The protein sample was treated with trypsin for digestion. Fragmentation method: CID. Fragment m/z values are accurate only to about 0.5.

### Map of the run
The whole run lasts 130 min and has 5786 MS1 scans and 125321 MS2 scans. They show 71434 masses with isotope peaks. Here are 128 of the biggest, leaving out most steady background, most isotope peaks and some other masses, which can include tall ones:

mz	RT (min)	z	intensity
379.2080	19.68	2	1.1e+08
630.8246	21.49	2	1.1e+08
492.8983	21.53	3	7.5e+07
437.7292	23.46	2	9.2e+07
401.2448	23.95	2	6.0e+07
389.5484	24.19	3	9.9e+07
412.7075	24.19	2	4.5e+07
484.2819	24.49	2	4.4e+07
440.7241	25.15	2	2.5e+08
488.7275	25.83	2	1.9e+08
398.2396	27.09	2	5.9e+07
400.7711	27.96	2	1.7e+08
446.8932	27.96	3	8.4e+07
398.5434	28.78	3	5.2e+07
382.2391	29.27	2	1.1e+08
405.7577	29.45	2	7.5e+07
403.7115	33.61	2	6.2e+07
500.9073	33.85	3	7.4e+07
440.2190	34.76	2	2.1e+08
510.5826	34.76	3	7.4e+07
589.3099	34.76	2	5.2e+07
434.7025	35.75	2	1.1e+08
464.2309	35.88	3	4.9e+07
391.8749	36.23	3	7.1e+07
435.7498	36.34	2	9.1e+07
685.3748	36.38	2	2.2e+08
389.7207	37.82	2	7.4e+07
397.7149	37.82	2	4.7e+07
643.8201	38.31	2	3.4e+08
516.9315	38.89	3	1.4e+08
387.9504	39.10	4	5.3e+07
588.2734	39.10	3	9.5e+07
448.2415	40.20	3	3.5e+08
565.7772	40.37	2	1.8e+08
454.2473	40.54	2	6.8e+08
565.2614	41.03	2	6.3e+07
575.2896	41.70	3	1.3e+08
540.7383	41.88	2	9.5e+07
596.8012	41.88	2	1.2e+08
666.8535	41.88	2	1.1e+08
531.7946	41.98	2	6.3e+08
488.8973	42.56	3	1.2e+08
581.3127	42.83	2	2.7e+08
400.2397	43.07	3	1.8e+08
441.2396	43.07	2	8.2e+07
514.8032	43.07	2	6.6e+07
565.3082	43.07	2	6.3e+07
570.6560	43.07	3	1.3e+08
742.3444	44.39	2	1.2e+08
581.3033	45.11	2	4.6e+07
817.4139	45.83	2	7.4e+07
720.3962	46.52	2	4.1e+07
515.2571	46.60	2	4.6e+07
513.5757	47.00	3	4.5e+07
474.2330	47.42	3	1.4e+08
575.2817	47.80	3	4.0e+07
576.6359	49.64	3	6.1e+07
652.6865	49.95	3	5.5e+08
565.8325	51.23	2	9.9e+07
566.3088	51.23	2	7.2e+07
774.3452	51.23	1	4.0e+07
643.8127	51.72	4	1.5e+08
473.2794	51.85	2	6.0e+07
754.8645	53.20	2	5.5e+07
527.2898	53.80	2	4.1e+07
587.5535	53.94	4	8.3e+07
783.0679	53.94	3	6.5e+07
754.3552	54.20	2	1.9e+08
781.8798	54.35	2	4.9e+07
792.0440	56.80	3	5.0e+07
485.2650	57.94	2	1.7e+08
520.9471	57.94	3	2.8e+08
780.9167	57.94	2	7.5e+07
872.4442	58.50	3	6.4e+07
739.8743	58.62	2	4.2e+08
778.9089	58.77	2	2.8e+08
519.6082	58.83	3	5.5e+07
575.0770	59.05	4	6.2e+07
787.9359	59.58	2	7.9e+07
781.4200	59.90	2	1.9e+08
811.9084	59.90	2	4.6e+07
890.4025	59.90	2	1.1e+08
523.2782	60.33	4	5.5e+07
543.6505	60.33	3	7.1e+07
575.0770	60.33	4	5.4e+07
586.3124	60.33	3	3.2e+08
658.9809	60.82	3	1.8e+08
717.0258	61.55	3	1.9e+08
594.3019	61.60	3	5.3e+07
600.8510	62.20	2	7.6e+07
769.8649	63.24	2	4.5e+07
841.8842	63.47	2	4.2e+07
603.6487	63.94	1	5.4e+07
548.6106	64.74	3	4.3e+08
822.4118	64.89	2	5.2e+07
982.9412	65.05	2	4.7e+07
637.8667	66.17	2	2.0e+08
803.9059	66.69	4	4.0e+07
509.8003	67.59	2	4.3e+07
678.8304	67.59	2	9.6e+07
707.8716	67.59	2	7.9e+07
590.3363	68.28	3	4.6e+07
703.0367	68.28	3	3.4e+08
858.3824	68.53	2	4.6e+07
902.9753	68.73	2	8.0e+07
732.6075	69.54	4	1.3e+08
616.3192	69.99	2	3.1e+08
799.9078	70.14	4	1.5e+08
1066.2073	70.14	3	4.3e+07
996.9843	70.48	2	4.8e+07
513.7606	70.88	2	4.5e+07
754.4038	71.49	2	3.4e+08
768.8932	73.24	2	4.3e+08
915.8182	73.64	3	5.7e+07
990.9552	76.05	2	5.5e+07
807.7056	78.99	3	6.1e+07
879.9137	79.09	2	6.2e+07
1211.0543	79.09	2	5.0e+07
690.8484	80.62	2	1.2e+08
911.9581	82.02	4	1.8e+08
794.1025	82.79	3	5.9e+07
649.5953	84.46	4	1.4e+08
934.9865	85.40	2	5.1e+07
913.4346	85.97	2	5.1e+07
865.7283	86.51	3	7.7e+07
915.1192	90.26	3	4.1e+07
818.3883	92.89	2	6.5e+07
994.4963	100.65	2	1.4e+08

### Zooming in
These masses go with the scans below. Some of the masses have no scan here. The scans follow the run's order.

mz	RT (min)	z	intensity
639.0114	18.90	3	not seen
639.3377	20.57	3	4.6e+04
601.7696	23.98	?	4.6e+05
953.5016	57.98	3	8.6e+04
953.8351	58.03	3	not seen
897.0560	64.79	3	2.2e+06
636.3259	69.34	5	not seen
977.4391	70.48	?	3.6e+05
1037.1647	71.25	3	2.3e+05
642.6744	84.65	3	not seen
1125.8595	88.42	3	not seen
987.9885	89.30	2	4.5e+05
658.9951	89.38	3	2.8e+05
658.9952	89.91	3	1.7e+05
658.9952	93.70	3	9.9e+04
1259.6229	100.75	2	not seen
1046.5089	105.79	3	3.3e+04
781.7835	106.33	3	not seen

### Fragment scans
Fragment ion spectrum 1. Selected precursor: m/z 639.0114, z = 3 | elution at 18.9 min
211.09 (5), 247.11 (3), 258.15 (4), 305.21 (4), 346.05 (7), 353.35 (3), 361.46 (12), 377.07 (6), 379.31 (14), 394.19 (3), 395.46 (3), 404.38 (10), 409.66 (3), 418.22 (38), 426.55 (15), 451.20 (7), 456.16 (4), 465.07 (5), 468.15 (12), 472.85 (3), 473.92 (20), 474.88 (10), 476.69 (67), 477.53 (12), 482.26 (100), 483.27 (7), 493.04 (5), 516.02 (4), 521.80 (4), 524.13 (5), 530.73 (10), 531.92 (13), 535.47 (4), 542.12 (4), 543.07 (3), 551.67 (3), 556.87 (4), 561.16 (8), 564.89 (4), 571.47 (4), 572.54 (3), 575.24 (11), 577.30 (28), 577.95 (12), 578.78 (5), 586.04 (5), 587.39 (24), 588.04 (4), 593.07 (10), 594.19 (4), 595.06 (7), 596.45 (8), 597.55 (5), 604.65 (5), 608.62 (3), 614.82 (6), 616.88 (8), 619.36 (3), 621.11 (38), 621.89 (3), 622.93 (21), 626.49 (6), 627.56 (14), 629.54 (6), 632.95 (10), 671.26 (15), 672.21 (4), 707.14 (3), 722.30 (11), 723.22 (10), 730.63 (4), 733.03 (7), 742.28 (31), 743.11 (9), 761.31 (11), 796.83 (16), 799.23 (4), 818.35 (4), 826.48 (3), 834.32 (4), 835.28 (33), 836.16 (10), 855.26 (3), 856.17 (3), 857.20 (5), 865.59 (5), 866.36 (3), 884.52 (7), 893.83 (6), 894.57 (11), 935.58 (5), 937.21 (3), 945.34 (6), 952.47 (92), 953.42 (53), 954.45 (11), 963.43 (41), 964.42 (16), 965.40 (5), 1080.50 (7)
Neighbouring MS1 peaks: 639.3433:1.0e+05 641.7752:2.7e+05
Assignment: KGQHAAEIQPLAQSHATK
Certainty: very high, 99%
Runners-up: -
Annotated peaks:
418.22: b8^2
451.20: b4
456.16: y4
476.69: y9^2
482.26: b9^2
530.73: b10^2
531.92: y10-H2O^2
575.24: b6-H2O
577.30: y16^3
587.39: b11^2
596.45: y17^3
622.93: b12^2
632.95: precursor-H2O^3
671.26: y6
672.21: y6 iso1
722.30: b7
742.28: y7
743.11: y7 iso1
818.35: b8-NH3
834.32: b16^2
835.28: b8
836.16: b8 iso1
952.47: y9
953.42: y9 iso1
963.43: b9
964.42: b9 iso1
1080.50: y10

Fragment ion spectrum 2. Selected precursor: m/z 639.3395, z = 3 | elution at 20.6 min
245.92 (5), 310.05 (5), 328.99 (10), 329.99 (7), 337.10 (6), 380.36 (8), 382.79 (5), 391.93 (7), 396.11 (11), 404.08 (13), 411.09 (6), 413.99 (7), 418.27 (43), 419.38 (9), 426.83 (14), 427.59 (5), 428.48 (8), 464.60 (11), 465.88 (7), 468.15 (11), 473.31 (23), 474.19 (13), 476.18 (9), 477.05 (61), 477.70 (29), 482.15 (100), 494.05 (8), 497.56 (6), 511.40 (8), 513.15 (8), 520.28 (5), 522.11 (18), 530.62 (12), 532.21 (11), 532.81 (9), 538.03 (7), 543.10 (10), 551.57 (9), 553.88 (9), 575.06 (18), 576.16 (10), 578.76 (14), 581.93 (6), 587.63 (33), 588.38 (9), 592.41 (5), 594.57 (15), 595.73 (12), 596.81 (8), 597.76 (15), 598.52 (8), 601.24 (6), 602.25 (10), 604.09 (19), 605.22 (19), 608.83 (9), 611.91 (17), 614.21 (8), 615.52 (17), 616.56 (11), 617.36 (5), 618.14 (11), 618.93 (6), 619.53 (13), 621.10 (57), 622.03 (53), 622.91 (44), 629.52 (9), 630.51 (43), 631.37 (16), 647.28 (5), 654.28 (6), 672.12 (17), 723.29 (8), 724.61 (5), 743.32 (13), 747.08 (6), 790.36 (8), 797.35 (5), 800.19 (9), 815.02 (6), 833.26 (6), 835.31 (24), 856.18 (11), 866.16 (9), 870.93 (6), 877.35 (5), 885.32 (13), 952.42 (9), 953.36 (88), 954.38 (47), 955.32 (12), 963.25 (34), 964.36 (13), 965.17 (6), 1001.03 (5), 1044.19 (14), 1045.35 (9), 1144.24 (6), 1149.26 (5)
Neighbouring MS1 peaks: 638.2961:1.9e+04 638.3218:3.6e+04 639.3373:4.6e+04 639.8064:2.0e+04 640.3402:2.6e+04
Against scan 1, the neutral mass is about 0.98 Da heavier. The peaks in common include scan 1's b8, b8^2, b9, b9^2, b10^2, b11^2 and y9^2.
Assignment: KGQHAAEIQPLAQ(deam)SHATK
Certainty: very high, 98%
Runners-up: -
Annotated peaks:
418.27: b8^2
473.31: b9-H2O^2
477.05: y9^2
482.15: b9^2
522.11: b5
530.62: b10^2
543.10: y5
587.63: b11^2
597.76: y11^2
672.12: y6
743.32: y7
790.36: b15-H2O^2
835.31: b8
856.18: y8
885.32: b17^2 or y17-H2O^2
953.36: y9
954.38: y9 iso1
963.25: b9
964.36: b9 iso1

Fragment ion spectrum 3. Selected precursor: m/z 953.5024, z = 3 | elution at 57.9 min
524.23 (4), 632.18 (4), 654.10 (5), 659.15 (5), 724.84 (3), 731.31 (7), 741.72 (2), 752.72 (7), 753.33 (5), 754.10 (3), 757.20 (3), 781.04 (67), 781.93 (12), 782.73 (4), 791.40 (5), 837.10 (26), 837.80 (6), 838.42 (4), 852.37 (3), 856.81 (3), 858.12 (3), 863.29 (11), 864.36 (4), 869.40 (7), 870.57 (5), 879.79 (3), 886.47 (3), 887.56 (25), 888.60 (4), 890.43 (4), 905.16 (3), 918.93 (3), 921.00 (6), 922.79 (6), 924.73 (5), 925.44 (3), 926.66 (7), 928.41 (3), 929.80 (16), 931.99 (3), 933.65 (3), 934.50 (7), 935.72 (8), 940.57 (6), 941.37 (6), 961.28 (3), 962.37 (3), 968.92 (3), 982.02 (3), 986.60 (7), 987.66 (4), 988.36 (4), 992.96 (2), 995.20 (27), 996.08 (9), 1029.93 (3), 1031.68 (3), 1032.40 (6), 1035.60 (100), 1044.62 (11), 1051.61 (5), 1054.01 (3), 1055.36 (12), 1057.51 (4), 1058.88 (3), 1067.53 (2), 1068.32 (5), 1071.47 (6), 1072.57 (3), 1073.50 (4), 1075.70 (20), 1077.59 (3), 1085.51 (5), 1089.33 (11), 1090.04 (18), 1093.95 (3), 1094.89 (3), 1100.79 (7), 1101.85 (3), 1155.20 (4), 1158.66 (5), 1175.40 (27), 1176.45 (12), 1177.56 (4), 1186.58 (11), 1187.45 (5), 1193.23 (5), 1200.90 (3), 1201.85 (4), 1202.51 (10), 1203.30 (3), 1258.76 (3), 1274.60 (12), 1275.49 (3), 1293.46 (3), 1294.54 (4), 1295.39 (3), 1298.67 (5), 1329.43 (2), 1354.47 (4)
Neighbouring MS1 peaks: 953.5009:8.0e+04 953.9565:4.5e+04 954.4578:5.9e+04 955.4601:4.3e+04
Assignment: LSAAISEVVSQTPAPSTHAAAPLPGTEQK
Certainty: very high, 99%
Runners-up: -
Annotated peaks:
837.10: y17^2
863.29: y26^3
869.40: y8
887.56: y18^2
940.57: y9
995.20: y20^2
1186.58: b12
1187.45: b12 iso1
1202.51: y24^2 or y12-NH3

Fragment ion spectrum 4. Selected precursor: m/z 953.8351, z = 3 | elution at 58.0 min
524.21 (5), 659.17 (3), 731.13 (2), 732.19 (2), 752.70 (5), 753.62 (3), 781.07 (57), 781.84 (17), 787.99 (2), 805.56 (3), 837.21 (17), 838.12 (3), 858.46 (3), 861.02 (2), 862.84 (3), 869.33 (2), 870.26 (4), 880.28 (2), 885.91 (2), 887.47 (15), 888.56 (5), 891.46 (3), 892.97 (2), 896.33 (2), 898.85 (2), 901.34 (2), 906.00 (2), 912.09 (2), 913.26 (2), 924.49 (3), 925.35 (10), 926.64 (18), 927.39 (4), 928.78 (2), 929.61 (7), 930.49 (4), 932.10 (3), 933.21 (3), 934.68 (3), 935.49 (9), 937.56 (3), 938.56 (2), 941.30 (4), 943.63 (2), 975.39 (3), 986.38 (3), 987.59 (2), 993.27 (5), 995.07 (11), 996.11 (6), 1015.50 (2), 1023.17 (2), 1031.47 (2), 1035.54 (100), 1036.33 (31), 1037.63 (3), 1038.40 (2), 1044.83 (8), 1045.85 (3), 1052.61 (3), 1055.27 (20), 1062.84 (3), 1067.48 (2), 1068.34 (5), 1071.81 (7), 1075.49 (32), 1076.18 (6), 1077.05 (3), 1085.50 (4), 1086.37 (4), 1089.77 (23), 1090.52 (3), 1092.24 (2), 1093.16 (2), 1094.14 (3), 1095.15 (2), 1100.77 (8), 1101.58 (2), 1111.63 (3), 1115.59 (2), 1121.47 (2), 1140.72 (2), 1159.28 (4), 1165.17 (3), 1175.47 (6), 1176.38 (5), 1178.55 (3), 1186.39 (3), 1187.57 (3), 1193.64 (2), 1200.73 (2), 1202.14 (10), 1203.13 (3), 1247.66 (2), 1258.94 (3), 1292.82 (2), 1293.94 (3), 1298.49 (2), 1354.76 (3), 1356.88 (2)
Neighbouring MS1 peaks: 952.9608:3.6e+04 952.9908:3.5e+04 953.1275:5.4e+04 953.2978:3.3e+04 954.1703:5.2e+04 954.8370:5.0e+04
Assignment: LSAAISEVVSQTPAPSTHAAAPLPGTEQK via the M+1 peak
Certainty: high, 90%
Runners-up: -
Annotated peaks:
837.21: y17^2
887.47: y18^2
995.07: y20^2
1100.77: b23^2
1202.14: y24^2
1354.76: b14

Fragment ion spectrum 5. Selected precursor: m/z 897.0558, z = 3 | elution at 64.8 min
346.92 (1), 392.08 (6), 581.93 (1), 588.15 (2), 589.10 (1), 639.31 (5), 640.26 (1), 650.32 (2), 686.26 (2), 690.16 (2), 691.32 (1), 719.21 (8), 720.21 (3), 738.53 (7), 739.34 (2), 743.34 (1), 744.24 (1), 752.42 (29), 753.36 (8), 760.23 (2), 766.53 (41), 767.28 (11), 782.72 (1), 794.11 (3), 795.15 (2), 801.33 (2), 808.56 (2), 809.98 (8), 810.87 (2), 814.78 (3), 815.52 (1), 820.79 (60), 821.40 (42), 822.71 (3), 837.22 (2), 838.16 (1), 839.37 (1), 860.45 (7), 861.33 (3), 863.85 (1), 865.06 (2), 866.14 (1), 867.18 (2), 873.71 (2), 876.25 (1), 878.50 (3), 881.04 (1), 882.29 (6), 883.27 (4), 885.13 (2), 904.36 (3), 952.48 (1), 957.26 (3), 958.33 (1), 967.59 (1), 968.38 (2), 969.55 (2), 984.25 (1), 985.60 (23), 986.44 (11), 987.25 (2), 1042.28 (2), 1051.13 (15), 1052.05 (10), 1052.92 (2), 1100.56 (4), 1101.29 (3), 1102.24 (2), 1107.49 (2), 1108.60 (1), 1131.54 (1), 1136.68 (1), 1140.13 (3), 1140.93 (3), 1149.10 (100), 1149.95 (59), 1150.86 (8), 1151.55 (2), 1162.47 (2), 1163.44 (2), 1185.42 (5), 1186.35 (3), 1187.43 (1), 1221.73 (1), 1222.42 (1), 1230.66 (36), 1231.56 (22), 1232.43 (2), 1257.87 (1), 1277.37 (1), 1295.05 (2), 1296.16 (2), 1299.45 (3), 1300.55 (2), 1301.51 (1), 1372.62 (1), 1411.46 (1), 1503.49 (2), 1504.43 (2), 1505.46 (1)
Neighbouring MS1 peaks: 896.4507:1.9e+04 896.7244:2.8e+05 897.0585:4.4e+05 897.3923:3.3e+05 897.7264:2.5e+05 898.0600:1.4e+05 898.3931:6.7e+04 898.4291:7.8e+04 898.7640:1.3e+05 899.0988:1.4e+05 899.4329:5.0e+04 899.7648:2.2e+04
Assignment: VEYPVMYSTDPEN(deam)GHMFNC(cam)IQR via the M+1 peak
Certainty: high, 90%
Runners-up: -
Annotated peaks:
392.08: b3
639.31: y10^2
719.21: b6
720.21: b6 iso1
752.42: y12^2
766.53: y19^3
809.98: y13^2
820.79: y20^3
860.45: y14^2
882.29: b7
883.27: b7 iso1
968.38: y7
985.60: y16^2
1051.13: y17^2
1100.56: y18^2
1149.10: y19^2
1162.47: y9
1163.44: y9 iso1
1185.42: b10
1186.35: b10 iso1
1230.66: y20^2
1503.49: y12
1504.43: y12 iso1

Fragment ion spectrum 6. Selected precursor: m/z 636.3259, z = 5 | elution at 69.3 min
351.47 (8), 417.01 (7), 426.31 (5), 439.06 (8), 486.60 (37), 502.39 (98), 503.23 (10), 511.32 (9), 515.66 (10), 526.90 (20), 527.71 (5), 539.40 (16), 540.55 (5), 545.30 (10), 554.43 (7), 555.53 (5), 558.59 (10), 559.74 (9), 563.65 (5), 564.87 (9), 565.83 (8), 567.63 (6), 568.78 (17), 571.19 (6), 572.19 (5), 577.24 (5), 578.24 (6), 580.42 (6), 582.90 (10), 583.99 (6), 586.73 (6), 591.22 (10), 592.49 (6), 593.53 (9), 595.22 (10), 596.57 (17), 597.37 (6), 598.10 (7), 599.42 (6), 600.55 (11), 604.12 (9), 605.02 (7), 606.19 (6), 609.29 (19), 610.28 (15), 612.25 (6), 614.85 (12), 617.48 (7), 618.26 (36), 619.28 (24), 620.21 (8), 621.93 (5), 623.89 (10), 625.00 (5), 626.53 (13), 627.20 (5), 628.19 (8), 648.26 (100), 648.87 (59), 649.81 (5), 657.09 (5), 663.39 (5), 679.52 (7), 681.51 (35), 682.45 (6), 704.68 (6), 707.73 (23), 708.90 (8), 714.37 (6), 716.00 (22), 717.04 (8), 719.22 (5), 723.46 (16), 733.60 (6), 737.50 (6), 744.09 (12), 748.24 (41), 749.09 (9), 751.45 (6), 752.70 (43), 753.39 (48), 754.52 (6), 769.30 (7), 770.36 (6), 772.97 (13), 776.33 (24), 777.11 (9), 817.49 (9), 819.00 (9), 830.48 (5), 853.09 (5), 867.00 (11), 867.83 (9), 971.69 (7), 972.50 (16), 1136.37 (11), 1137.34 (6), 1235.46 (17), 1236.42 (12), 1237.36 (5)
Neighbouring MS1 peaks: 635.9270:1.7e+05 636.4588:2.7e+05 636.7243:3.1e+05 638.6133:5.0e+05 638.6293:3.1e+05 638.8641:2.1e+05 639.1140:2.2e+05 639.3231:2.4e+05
Assignment: YASIC(cam)QQN(deam)GIVPIVEPEILPDGDHDLKR
Certainty: moderate, 70%
Runners-up: YASIC(cam)Q(deam)QNGIVPIVEPEILPDGDHDLKR - very low, 10%; YASIC(cam)QQ(deam)NGIVPIVEPEILPDGDHDLKR - very low, 5%
Localization is not certain.
Annotated peaks, assuming the first:
526.90: y9^2
577.24: b5-H2O
595.22: b5
618.26: b11^2
648.26: y17^3
681.51: y18^3
723.46: b6 or b13^2
753.39: y13^2
772.97: b14^2
817.49: y14^2
867.00: y15^2
972.50: y17^2
1136.37: b10
1137.34: b10 iso1
1235.46: b11
1236.42: b11 iso1

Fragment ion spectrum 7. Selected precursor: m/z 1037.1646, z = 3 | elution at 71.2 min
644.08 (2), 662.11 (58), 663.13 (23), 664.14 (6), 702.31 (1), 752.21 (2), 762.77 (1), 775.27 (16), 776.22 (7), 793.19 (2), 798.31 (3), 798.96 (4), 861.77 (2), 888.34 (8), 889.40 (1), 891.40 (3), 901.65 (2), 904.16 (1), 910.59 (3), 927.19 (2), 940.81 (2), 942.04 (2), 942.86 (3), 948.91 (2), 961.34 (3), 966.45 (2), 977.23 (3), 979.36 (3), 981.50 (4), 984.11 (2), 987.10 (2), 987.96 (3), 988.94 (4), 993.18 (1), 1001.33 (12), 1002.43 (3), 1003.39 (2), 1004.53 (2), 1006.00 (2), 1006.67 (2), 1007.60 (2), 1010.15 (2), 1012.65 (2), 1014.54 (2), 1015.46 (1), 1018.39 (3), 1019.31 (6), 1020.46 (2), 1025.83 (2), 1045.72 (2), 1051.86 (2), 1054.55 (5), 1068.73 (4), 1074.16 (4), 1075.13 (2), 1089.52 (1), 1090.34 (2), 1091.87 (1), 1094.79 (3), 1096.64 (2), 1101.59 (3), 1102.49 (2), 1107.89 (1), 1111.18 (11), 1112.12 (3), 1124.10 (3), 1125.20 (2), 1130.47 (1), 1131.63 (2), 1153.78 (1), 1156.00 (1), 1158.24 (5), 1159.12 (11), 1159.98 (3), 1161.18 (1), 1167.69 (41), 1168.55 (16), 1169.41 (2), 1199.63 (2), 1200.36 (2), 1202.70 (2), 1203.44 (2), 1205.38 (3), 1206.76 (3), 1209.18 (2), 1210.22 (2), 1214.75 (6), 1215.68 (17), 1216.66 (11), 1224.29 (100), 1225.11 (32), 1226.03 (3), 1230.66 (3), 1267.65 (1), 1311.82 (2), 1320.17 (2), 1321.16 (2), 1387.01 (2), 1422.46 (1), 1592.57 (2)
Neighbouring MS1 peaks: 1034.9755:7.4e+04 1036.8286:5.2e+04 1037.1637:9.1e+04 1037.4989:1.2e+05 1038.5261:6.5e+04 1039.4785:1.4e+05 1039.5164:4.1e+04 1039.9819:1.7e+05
Assignment: DGVHDIPEDAQLETAENSSVIIIPEC(cam)TR via the M+1 peak
Certainty: very low, 35%
Runners-up: -
Annotated peaks:
662.11: y5
663.13: y5 iso1
775.27: y6
776.22: y6 iso1
888.34: y7
889.40: y7 iso1
1001.33: y8
1002.43: y8 iso1
1054.55: b20^2
1111.18: b21^2
1167.69: b22^2
1224.29: b23^2

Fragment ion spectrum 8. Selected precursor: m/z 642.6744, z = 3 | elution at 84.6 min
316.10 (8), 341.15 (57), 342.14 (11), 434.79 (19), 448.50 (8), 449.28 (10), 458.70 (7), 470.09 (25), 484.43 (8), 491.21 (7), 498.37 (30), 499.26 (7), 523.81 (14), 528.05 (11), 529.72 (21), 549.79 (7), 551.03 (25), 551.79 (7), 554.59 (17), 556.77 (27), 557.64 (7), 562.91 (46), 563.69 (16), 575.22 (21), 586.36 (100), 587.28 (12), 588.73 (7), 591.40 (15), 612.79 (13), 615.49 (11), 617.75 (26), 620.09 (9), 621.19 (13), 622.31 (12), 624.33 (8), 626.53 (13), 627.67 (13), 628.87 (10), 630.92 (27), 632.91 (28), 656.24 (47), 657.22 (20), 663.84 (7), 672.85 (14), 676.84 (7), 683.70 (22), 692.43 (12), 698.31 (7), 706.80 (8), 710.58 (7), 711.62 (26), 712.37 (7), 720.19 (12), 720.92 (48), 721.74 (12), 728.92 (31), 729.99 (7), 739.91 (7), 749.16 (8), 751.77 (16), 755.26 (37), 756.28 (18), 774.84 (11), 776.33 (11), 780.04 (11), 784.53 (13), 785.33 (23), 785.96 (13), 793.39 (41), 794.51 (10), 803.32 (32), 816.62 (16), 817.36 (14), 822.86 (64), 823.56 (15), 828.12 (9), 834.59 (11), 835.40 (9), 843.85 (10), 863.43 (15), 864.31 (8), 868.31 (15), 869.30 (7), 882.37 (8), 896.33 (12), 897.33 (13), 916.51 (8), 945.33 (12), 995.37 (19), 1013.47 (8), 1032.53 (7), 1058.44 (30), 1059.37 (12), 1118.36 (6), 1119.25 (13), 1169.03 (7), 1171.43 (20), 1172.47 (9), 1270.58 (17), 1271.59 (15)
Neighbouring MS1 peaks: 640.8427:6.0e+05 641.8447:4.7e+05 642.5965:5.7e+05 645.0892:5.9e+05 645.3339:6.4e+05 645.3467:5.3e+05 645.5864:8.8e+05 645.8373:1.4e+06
Assignment: VTSVGEDWAILVWEPPK
Certainty: high, 90%
Runners-up: -
Annotated peaks:
341.15: y3
434.79: y7^2
470.09: y4
491.21: y8^2
529.72: b10^2
586.36: b11^2
656.24: y5
657.22: y5 iso1
728.92: b13^2
755.26: y6
756.28: y6 iso1
793.39: b14^2
863.43: y15^2
868.31: y7
869.30: y7 iso1
945.33: b9
1058.44: b10
1059.37: b10 iso1
1171.43: b11
1172.47: b11 iso1
1270.58: b12
1271.59: b12 iso1

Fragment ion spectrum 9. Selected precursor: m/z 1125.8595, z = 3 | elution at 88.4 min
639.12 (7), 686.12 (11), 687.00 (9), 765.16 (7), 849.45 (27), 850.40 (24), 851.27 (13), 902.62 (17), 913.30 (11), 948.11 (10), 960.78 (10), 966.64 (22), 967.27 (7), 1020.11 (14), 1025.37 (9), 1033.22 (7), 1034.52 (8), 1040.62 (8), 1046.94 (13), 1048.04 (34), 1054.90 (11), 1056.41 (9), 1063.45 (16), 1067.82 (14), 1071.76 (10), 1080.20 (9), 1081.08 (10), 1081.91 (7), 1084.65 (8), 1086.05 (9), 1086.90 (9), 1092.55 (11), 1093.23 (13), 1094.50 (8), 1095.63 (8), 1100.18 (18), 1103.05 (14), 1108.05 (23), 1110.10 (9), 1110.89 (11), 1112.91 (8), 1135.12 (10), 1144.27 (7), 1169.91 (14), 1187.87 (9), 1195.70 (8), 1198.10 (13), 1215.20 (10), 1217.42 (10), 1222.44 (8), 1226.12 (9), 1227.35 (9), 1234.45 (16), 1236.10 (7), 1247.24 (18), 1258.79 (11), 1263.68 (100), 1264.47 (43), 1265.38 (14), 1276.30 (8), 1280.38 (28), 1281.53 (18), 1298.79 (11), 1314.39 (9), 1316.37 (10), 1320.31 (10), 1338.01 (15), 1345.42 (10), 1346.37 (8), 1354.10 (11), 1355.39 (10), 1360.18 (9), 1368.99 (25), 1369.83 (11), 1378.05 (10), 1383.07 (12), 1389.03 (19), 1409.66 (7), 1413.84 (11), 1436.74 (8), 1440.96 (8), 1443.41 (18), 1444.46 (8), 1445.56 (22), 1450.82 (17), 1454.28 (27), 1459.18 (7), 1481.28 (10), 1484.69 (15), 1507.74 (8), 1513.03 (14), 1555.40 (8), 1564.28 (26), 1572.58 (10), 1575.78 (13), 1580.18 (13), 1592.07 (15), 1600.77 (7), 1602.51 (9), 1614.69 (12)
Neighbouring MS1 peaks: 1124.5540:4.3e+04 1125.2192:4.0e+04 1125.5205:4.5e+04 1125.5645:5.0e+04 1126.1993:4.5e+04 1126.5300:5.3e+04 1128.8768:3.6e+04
Assignment: KPQ(deam)NGIPLPPQIFNEEQYC(cam)GDFDSFFSAK via the M+1 peak
Certainty: very low, 35%
Runners-up: KPQN(deam)GIPLPPQIFNEEQ(deam)YC(cam)GDFDSFFSAK - very low, 25%; KPQNGIPLPPQIFN(deam)EEQYC(cam)GDFDSFFSAK via the M+1 peak - very low, 15%; KPQN(deam)GIPLPPQIFN(deam)EEQYC(cam)GDFDSFFSAK - very low, 10%
Annotated peaks, assuming the first:
639.12: b6
686.12: y6
849.45: b8
902.62: b16^2
966.64: b17^2
1048.04: b18^2
1063.45: y9
1215.20: y20^2
1263.68: y21^2
1280.38: y11
1281.53: y11 iso1
1320.31: y22^2
1443.41: y12
1444.46: y12 iso1
1614.69: b28^2 or y28-H2O^2

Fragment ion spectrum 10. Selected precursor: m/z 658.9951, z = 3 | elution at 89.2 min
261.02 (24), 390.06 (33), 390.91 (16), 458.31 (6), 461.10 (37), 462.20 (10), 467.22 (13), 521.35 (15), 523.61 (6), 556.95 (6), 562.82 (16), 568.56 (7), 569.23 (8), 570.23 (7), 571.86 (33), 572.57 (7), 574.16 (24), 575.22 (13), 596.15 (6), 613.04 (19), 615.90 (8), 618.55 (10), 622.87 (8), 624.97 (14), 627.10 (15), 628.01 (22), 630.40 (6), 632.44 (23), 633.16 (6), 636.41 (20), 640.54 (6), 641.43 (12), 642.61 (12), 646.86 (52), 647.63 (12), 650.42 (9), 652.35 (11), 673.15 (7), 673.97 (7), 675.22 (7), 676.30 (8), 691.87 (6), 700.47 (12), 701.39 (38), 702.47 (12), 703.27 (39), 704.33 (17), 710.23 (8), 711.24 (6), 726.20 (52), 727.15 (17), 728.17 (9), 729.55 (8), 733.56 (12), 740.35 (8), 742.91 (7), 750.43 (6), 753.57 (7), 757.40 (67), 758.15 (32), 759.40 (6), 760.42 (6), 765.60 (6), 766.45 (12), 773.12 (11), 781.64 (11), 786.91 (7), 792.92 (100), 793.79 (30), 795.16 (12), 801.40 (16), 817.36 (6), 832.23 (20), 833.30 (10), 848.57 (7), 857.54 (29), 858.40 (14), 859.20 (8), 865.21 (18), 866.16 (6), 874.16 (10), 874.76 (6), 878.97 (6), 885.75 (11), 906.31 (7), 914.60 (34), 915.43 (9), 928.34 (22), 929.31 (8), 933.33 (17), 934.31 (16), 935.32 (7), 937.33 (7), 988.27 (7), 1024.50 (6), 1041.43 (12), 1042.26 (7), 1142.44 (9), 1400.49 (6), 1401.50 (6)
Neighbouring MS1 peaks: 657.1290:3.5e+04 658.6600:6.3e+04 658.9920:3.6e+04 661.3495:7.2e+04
Assignment: NLQQEISDLTEQ(deam)IAEGGK via the M+1 peak
Certainty: high, 90%
Runners-up: -
Annotated peaks:
261.02: y3
390.06: y4
461.10: y5
462.20: y5 iso1
467.22: y9^2
521.35: b9^2
523.61: y10^2
562.82: b10-H2O^2
571.86: b10^2
574.16: y6
596.15: b5-NH3
613.04: b5
624.97: y12^2
636.41: b11^2
691.87: b12-H2O^2
703.27: y7
704.33: y7 iso1
726.20: b6
727.15: b6 iso1
757.40: b13^2
792.92: b14^2
832.23: y8
833.30: y8 iso1
857.54: b15^2
874.16: y16^2
885.75: b16^2
914.60: b17^2
928.34: b8
929.31: b8 iso1
933.33: y9
1041.43: b9
1042.26: b9 iso1
1142.44: b10
1400.49: b12
1401.50: b12 iso1

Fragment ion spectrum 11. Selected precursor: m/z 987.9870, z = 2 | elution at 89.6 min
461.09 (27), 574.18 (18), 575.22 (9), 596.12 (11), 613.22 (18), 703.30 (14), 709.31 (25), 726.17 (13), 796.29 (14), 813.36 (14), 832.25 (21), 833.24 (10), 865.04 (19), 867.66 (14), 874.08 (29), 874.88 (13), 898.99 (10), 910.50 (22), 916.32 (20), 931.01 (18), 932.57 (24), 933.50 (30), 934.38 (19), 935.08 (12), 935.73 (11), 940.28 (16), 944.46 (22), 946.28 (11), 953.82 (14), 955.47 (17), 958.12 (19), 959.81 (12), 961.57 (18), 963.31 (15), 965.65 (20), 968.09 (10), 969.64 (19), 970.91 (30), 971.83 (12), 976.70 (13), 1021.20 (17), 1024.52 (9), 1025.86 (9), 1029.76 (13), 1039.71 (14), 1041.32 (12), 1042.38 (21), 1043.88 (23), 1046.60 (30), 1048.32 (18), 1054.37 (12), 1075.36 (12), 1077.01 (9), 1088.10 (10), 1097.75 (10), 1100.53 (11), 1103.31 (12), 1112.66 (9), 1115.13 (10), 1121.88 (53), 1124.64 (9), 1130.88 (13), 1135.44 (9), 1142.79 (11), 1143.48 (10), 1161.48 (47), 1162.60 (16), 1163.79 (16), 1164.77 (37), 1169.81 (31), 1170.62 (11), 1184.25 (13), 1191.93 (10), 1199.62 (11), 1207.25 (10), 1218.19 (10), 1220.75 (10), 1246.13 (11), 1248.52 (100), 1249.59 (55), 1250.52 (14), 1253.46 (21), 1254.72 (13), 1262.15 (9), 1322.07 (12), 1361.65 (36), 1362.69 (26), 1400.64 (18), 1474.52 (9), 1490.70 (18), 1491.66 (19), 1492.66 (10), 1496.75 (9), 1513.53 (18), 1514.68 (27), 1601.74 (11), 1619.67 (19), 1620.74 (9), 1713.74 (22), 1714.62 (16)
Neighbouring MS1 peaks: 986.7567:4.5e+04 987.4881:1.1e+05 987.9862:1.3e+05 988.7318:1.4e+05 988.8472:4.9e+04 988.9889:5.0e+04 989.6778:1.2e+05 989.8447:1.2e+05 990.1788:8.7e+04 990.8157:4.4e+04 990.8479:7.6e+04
Assignment: NLQQEISDLTEQ(deam)IAEGGK via the M+1 peak
Certainty: high, 90%
Runners-up: -
Annotated peaks:
461.09: y5
574.18: y6
575.22: y6 iso1
596.12: b5-NH3
613.22: b5
703.30: y7
709.31: b6-NH3
726.17: b6
796.29: b7-NH3
813.36: b7
832.25: y8
833.24: y8 iso1
874.08: y16^2
910.50: b8-H2O
933.50: y9
934.38: y9 iso1
1024.52: b9-NH3
1041.32: b9
1046.60: y10
1161.48: y11
1162.60: y11 iso1
1248.52: y12
1249.59: y12 iso1
1253.46: b11-H2O
1361.65: y13
1362.69: y13 iso1
1400.64: b12
1490.70: y14
1491.66: y14 iso1
1513.53: b13
1713.74: b15
1714.62: b15 iso1

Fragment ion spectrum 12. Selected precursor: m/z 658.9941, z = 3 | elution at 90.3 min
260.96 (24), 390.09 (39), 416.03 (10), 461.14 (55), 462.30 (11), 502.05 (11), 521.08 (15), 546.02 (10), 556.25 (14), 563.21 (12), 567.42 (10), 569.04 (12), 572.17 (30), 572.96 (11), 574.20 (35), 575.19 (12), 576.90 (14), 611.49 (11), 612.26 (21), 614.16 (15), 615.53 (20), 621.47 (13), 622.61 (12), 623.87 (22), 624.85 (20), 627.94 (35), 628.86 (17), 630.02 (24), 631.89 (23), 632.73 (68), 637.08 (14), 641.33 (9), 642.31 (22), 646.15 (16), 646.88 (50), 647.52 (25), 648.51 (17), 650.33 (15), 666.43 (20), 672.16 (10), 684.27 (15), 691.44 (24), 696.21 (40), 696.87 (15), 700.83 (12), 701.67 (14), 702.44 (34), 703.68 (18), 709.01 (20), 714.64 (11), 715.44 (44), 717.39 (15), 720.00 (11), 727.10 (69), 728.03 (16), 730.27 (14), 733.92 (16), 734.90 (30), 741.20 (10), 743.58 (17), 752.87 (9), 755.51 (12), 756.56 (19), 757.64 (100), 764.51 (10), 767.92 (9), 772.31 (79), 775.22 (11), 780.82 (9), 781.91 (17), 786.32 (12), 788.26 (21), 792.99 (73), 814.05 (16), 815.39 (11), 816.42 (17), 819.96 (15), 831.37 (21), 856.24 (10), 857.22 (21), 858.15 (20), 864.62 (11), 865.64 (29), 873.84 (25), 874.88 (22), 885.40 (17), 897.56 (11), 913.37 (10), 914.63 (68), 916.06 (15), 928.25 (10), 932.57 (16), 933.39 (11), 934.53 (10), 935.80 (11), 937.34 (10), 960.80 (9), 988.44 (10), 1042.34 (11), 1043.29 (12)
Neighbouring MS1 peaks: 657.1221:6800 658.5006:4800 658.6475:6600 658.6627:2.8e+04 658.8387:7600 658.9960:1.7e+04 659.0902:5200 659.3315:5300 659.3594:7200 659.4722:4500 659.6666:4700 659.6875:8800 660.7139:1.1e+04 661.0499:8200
Assignment: NLQ(deam)QEISDLTEQIAEGGK via the M+1 peak
Certainty: low, 45%
Runners-up: NLQQ(deam)EISDLTEQIAEGGK via the M+1 peak - low, 40%
Annotated peaks, assuming the first:
260.96: y3
390.09: y4
461.14: y5
462.30: y5 iso1
574.20: y6
575.19: y6 iso1
614.16: b5
627.94: b11-H2O^2
700.83: b12^2
702.44: y7
727.10: b6
728.03: b6 iso1
757.64: b13^2
792.99: b14^2
831.37: y8
873.84: y16^2
914.63: b17^2
1042.34: b9

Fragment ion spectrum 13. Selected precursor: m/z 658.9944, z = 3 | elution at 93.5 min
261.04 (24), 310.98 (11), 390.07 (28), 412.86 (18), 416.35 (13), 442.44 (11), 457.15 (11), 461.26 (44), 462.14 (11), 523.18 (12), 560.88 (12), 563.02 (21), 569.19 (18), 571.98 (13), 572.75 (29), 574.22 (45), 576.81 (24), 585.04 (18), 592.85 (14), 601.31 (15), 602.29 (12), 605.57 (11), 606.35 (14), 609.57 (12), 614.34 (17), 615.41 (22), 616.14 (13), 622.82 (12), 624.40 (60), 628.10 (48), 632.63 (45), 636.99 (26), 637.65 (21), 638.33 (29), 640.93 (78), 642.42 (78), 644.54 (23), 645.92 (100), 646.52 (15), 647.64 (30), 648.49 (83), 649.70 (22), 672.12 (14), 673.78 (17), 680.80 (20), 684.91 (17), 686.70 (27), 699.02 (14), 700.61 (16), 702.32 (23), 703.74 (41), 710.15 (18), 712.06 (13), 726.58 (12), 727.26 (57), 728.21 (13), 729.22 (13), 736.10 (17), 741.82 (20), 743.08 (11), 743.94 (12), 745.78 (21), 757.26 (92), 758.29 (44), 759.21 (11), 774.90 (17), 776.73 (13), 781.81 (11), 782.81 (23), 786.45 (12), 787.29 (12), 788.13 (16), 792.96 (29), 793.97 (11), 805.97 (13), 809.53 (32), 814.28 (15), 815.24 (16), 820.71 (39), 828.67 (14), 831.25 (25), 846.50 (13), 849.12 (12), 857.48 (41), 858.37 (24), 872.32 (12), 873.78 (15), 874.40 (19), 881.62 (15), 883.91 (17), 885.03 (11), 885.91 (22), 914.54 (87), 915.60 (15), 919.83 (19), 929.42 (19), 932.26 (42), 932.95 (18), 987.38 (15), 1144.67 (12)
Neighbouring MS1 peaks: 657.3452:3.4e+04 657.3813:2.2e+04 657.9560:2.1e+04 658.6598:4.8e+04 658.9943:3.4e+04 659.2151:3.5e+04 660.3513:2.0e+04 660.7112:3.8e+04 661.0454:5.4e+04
Assignment: N(deam)LQQEISDLTEQIAEGGK via the M+1 peak
Certainty: moderate, 70%
Runners-up: NLQQ(deam)EISDLTEQIAEGGK via the M+1 peak - very low, 20%
Annotated peaks, assuming the first:
261.04: y3
390.07: y4
461.26: y5
462.14: y5 iso1
523.18: y10^2
574.22: y6
624.40: y12^2
636.99: b11^2
680.80: y13^2
702.32: y7
727.26: b6
728.21: b6 iso1
757.26: b13^2
792.96: b14^2
809.53: y15^2
814.28: b7
831.25: y8
857.48: b15^2
885.91: b16^2
914.54: b17^2
929.42: b8
932.26: y9

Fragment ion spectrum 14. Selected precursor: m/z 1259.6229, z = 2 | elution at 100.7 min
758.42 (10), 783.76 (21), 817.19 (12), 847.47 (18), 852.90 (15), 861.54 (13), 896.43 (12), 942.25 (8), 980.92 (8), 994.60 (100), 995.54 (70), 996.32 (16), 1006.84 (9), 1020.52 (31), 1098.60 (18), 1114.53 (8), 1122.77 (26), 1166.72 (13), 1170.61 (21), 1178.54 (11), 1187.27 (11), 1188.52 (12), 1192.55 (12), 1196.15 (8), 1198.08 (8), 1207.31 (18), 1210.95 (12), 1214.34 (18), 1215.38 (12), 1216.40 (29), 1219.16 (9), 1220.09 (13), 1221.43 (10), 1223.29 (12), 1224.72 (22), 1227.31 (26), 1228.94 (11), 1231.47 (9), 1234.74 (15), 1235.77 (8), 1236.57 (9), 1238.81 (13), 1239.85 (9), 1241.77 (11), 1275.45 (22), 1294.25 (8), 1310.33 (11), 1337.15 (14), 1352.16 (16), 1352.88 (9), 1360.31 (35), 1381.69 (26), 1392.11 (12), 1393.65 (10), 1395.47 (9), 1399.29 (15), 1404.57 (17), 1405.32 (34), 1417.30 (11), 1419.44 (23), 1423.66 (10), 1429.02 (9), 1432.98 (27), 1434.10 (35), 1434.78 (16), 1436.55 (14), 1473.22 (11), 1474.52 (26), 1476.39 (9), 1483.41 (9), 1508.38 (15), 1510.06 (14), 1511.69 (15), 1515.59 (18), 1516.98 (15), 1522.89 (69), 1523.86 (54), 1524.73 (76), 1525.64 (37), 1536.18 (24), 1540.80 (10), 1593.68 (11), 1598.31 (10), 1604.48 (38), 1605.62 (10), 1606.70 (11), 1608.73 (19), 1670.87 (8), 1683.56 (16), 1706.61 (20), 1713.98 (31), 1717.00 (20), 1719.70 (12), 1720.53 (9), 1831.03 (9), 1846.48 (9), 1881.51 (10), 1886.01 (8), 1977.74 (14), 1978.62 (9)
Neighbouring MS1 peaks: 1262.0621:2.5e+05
Assignment: KVNAEGTVDTVFSEVCTYLDSLK
Certainty: low, 40%
Runners-up: -
Annotated peaks:
896.43: b9-H2O
942.25: y8
1114.53: b11
1170.61: y10
1404.57: y12
1604.48: y14
1605.62: y14 iso1
1719.70: y15
1720.53: y15 iso1

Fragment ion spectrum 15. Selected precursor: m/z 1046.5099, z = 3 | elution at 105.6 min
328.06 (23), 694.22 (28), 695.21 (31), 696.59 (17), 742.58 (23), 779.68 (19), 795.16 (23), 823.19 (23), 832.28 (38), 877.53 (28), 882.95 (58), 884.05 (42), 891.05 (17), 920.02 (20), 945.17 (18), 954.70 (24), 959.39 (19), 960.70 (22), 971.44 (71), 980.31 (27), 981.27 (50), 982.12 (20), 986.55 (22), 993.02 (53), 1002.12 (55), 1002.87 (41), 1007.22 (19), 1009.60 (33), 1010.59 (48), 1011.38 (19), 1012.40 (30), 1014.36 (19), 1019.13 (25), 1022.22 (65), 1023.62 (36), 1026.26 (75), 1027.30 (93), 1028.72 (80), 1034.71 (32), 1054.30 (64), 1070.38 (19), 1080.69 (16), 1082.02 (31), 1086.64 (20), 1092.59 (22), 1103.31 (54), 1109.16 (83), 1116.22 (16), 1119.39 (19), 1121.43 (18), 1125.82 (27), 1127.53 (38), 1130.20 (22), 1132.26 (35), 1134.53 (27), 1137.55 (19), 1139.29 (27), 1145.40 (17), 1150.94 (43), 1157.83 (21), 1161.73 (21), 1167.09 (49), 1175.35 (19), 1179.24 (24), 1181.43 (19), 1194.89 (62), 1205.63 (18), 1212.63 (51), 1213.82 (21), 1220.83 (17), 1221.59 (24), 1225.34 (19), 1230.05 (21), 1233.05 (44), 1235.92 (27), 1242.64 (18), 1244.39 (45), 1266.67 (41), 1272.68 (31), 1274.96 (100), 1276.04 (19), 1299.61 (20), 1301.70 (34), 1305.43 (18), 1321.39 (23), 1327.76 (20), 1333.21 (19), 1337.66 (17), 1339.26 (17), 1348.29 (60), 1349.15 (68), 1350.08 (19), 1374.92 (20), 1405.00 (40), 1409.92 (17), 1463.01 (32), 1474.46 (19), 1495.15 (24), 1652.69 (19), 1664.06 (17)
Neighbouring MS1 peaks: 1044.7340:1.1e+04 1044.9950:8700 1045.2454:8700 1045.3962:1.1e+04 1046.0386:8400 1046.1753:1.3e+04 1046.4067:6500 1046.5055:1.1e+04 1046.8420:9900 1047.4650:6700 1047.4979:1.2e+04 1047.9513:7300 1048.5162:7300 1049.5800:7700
Assignment: unassigned

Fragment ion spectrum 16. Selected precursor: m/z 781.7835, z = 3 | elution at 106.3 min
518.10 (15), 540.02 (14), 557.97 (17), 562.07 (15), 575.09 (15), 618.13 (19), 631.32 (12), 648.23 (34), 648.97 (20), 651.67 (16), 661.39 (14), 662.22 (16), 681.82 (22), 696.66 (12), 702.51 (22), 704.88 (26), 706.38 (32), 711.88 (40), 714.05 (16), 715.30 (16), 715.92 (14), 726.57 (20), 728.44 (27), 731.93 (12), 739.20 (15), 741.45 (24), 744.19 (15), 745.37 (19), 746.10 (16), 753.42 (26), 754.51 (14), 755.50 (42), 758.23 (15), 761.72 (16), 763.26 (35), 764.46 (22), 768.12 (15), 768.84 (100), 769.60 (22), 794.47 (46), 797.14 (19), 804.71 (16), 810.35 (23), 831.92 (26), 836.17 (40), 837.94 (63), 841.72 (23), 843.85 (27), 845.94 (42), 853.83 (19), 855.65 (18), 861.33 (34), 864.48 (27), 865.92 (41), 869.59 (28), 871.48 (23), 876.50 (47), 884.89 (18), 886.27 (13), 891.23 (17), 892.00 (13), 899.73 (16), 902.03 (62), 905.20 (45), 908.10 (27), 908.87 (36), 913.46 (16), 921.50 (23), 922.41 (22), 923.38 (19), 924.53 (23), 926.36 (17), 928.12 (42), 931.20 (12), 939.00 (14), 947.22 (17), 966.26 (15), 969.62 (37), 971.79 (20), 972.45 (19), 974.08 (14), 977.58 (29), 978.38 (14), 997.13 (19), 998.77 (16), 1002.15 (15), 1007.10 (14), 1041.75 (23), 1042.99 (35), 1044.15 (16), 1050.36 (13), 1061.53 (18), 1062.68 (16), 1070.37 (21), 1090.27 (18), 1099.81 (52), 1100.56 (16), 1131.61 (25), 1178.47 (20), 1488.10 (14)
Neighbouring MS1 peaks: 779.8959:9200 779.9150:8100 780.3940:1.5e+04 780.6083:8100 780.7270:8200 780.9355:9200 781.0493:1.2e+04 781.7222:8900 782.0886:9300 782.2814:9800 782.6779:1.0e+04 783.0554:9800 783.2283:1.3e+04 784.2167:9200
Assignment: VTLTLPVLNAAQSIIFVATGEGK via the M+1 peak
Certainty: very low, 35%
Runners-up: -
Annotated peaks:
661.39: y7
696.66: y14^2
706.38: b7-H2O
711.88: b14^2
753.42: y15^2
768.12: b15^2
841.72: b16^2
891.23: b17^2
908.10: y18^2
921.50: y9
1070.37: b21^2

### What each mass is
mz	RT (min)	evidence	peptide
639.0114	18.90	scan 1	KGQHAAEIQPLAQSHATK
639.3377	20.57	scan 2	KGQHAAEIQPLAQ(deam)SHATK
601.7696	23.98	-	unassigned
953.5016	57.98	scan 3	LSAAISEVVSQTPAPSTHAAAPLPGTEQK
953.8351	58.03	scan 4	LSAAISEVVSQTPAPSTHAAAPLPGTEQK via the M+1 peak
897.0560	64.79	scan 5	VEYPVMYSTDPEN(deam)GHMFNC(cam)IQR via the M+1 peak
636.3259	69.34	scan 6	YASIC(cam)QQN(deam)GIVPIVEPEILPDGDHDLKR (site uncertain)
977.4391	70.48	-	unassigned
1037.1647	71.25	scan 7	DGVHDIPEDAQLETAENSSVIIIPEC(cam)TR via the M+1 peak (only a guess)
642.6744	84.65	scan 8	VTSVGEDWAILVWEPPK
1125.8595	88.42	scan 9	KPQ(deam)NGIPLPPQIFNEEQYC(cam)GDFDSFFSAK via the M+1 peak (only a guess)
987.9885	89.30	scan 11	NLQQEISDLTEQ(deam)IAEGGK via the M+1 peak
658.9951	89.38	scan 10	NLQQEISDLTEQ(deam)IAEGGK via the M+1 peak
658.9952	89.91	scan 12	NLQ(deam)QEISDLTEQIAEGGK via the M+1 peak (uncertain)
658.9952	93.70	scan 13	N(deam)LQQEISDLTEQIAEGGK via the M+1 peak (uncertain)
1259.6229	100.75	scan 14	KVNAEGTVDTVFSEVCTYLDSLK (only a guess)
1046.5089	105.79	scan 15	unassigned
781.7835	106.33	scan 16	VTLTLPVLNAAQSIIFVATGEGK via the M+1 peak (only a guess)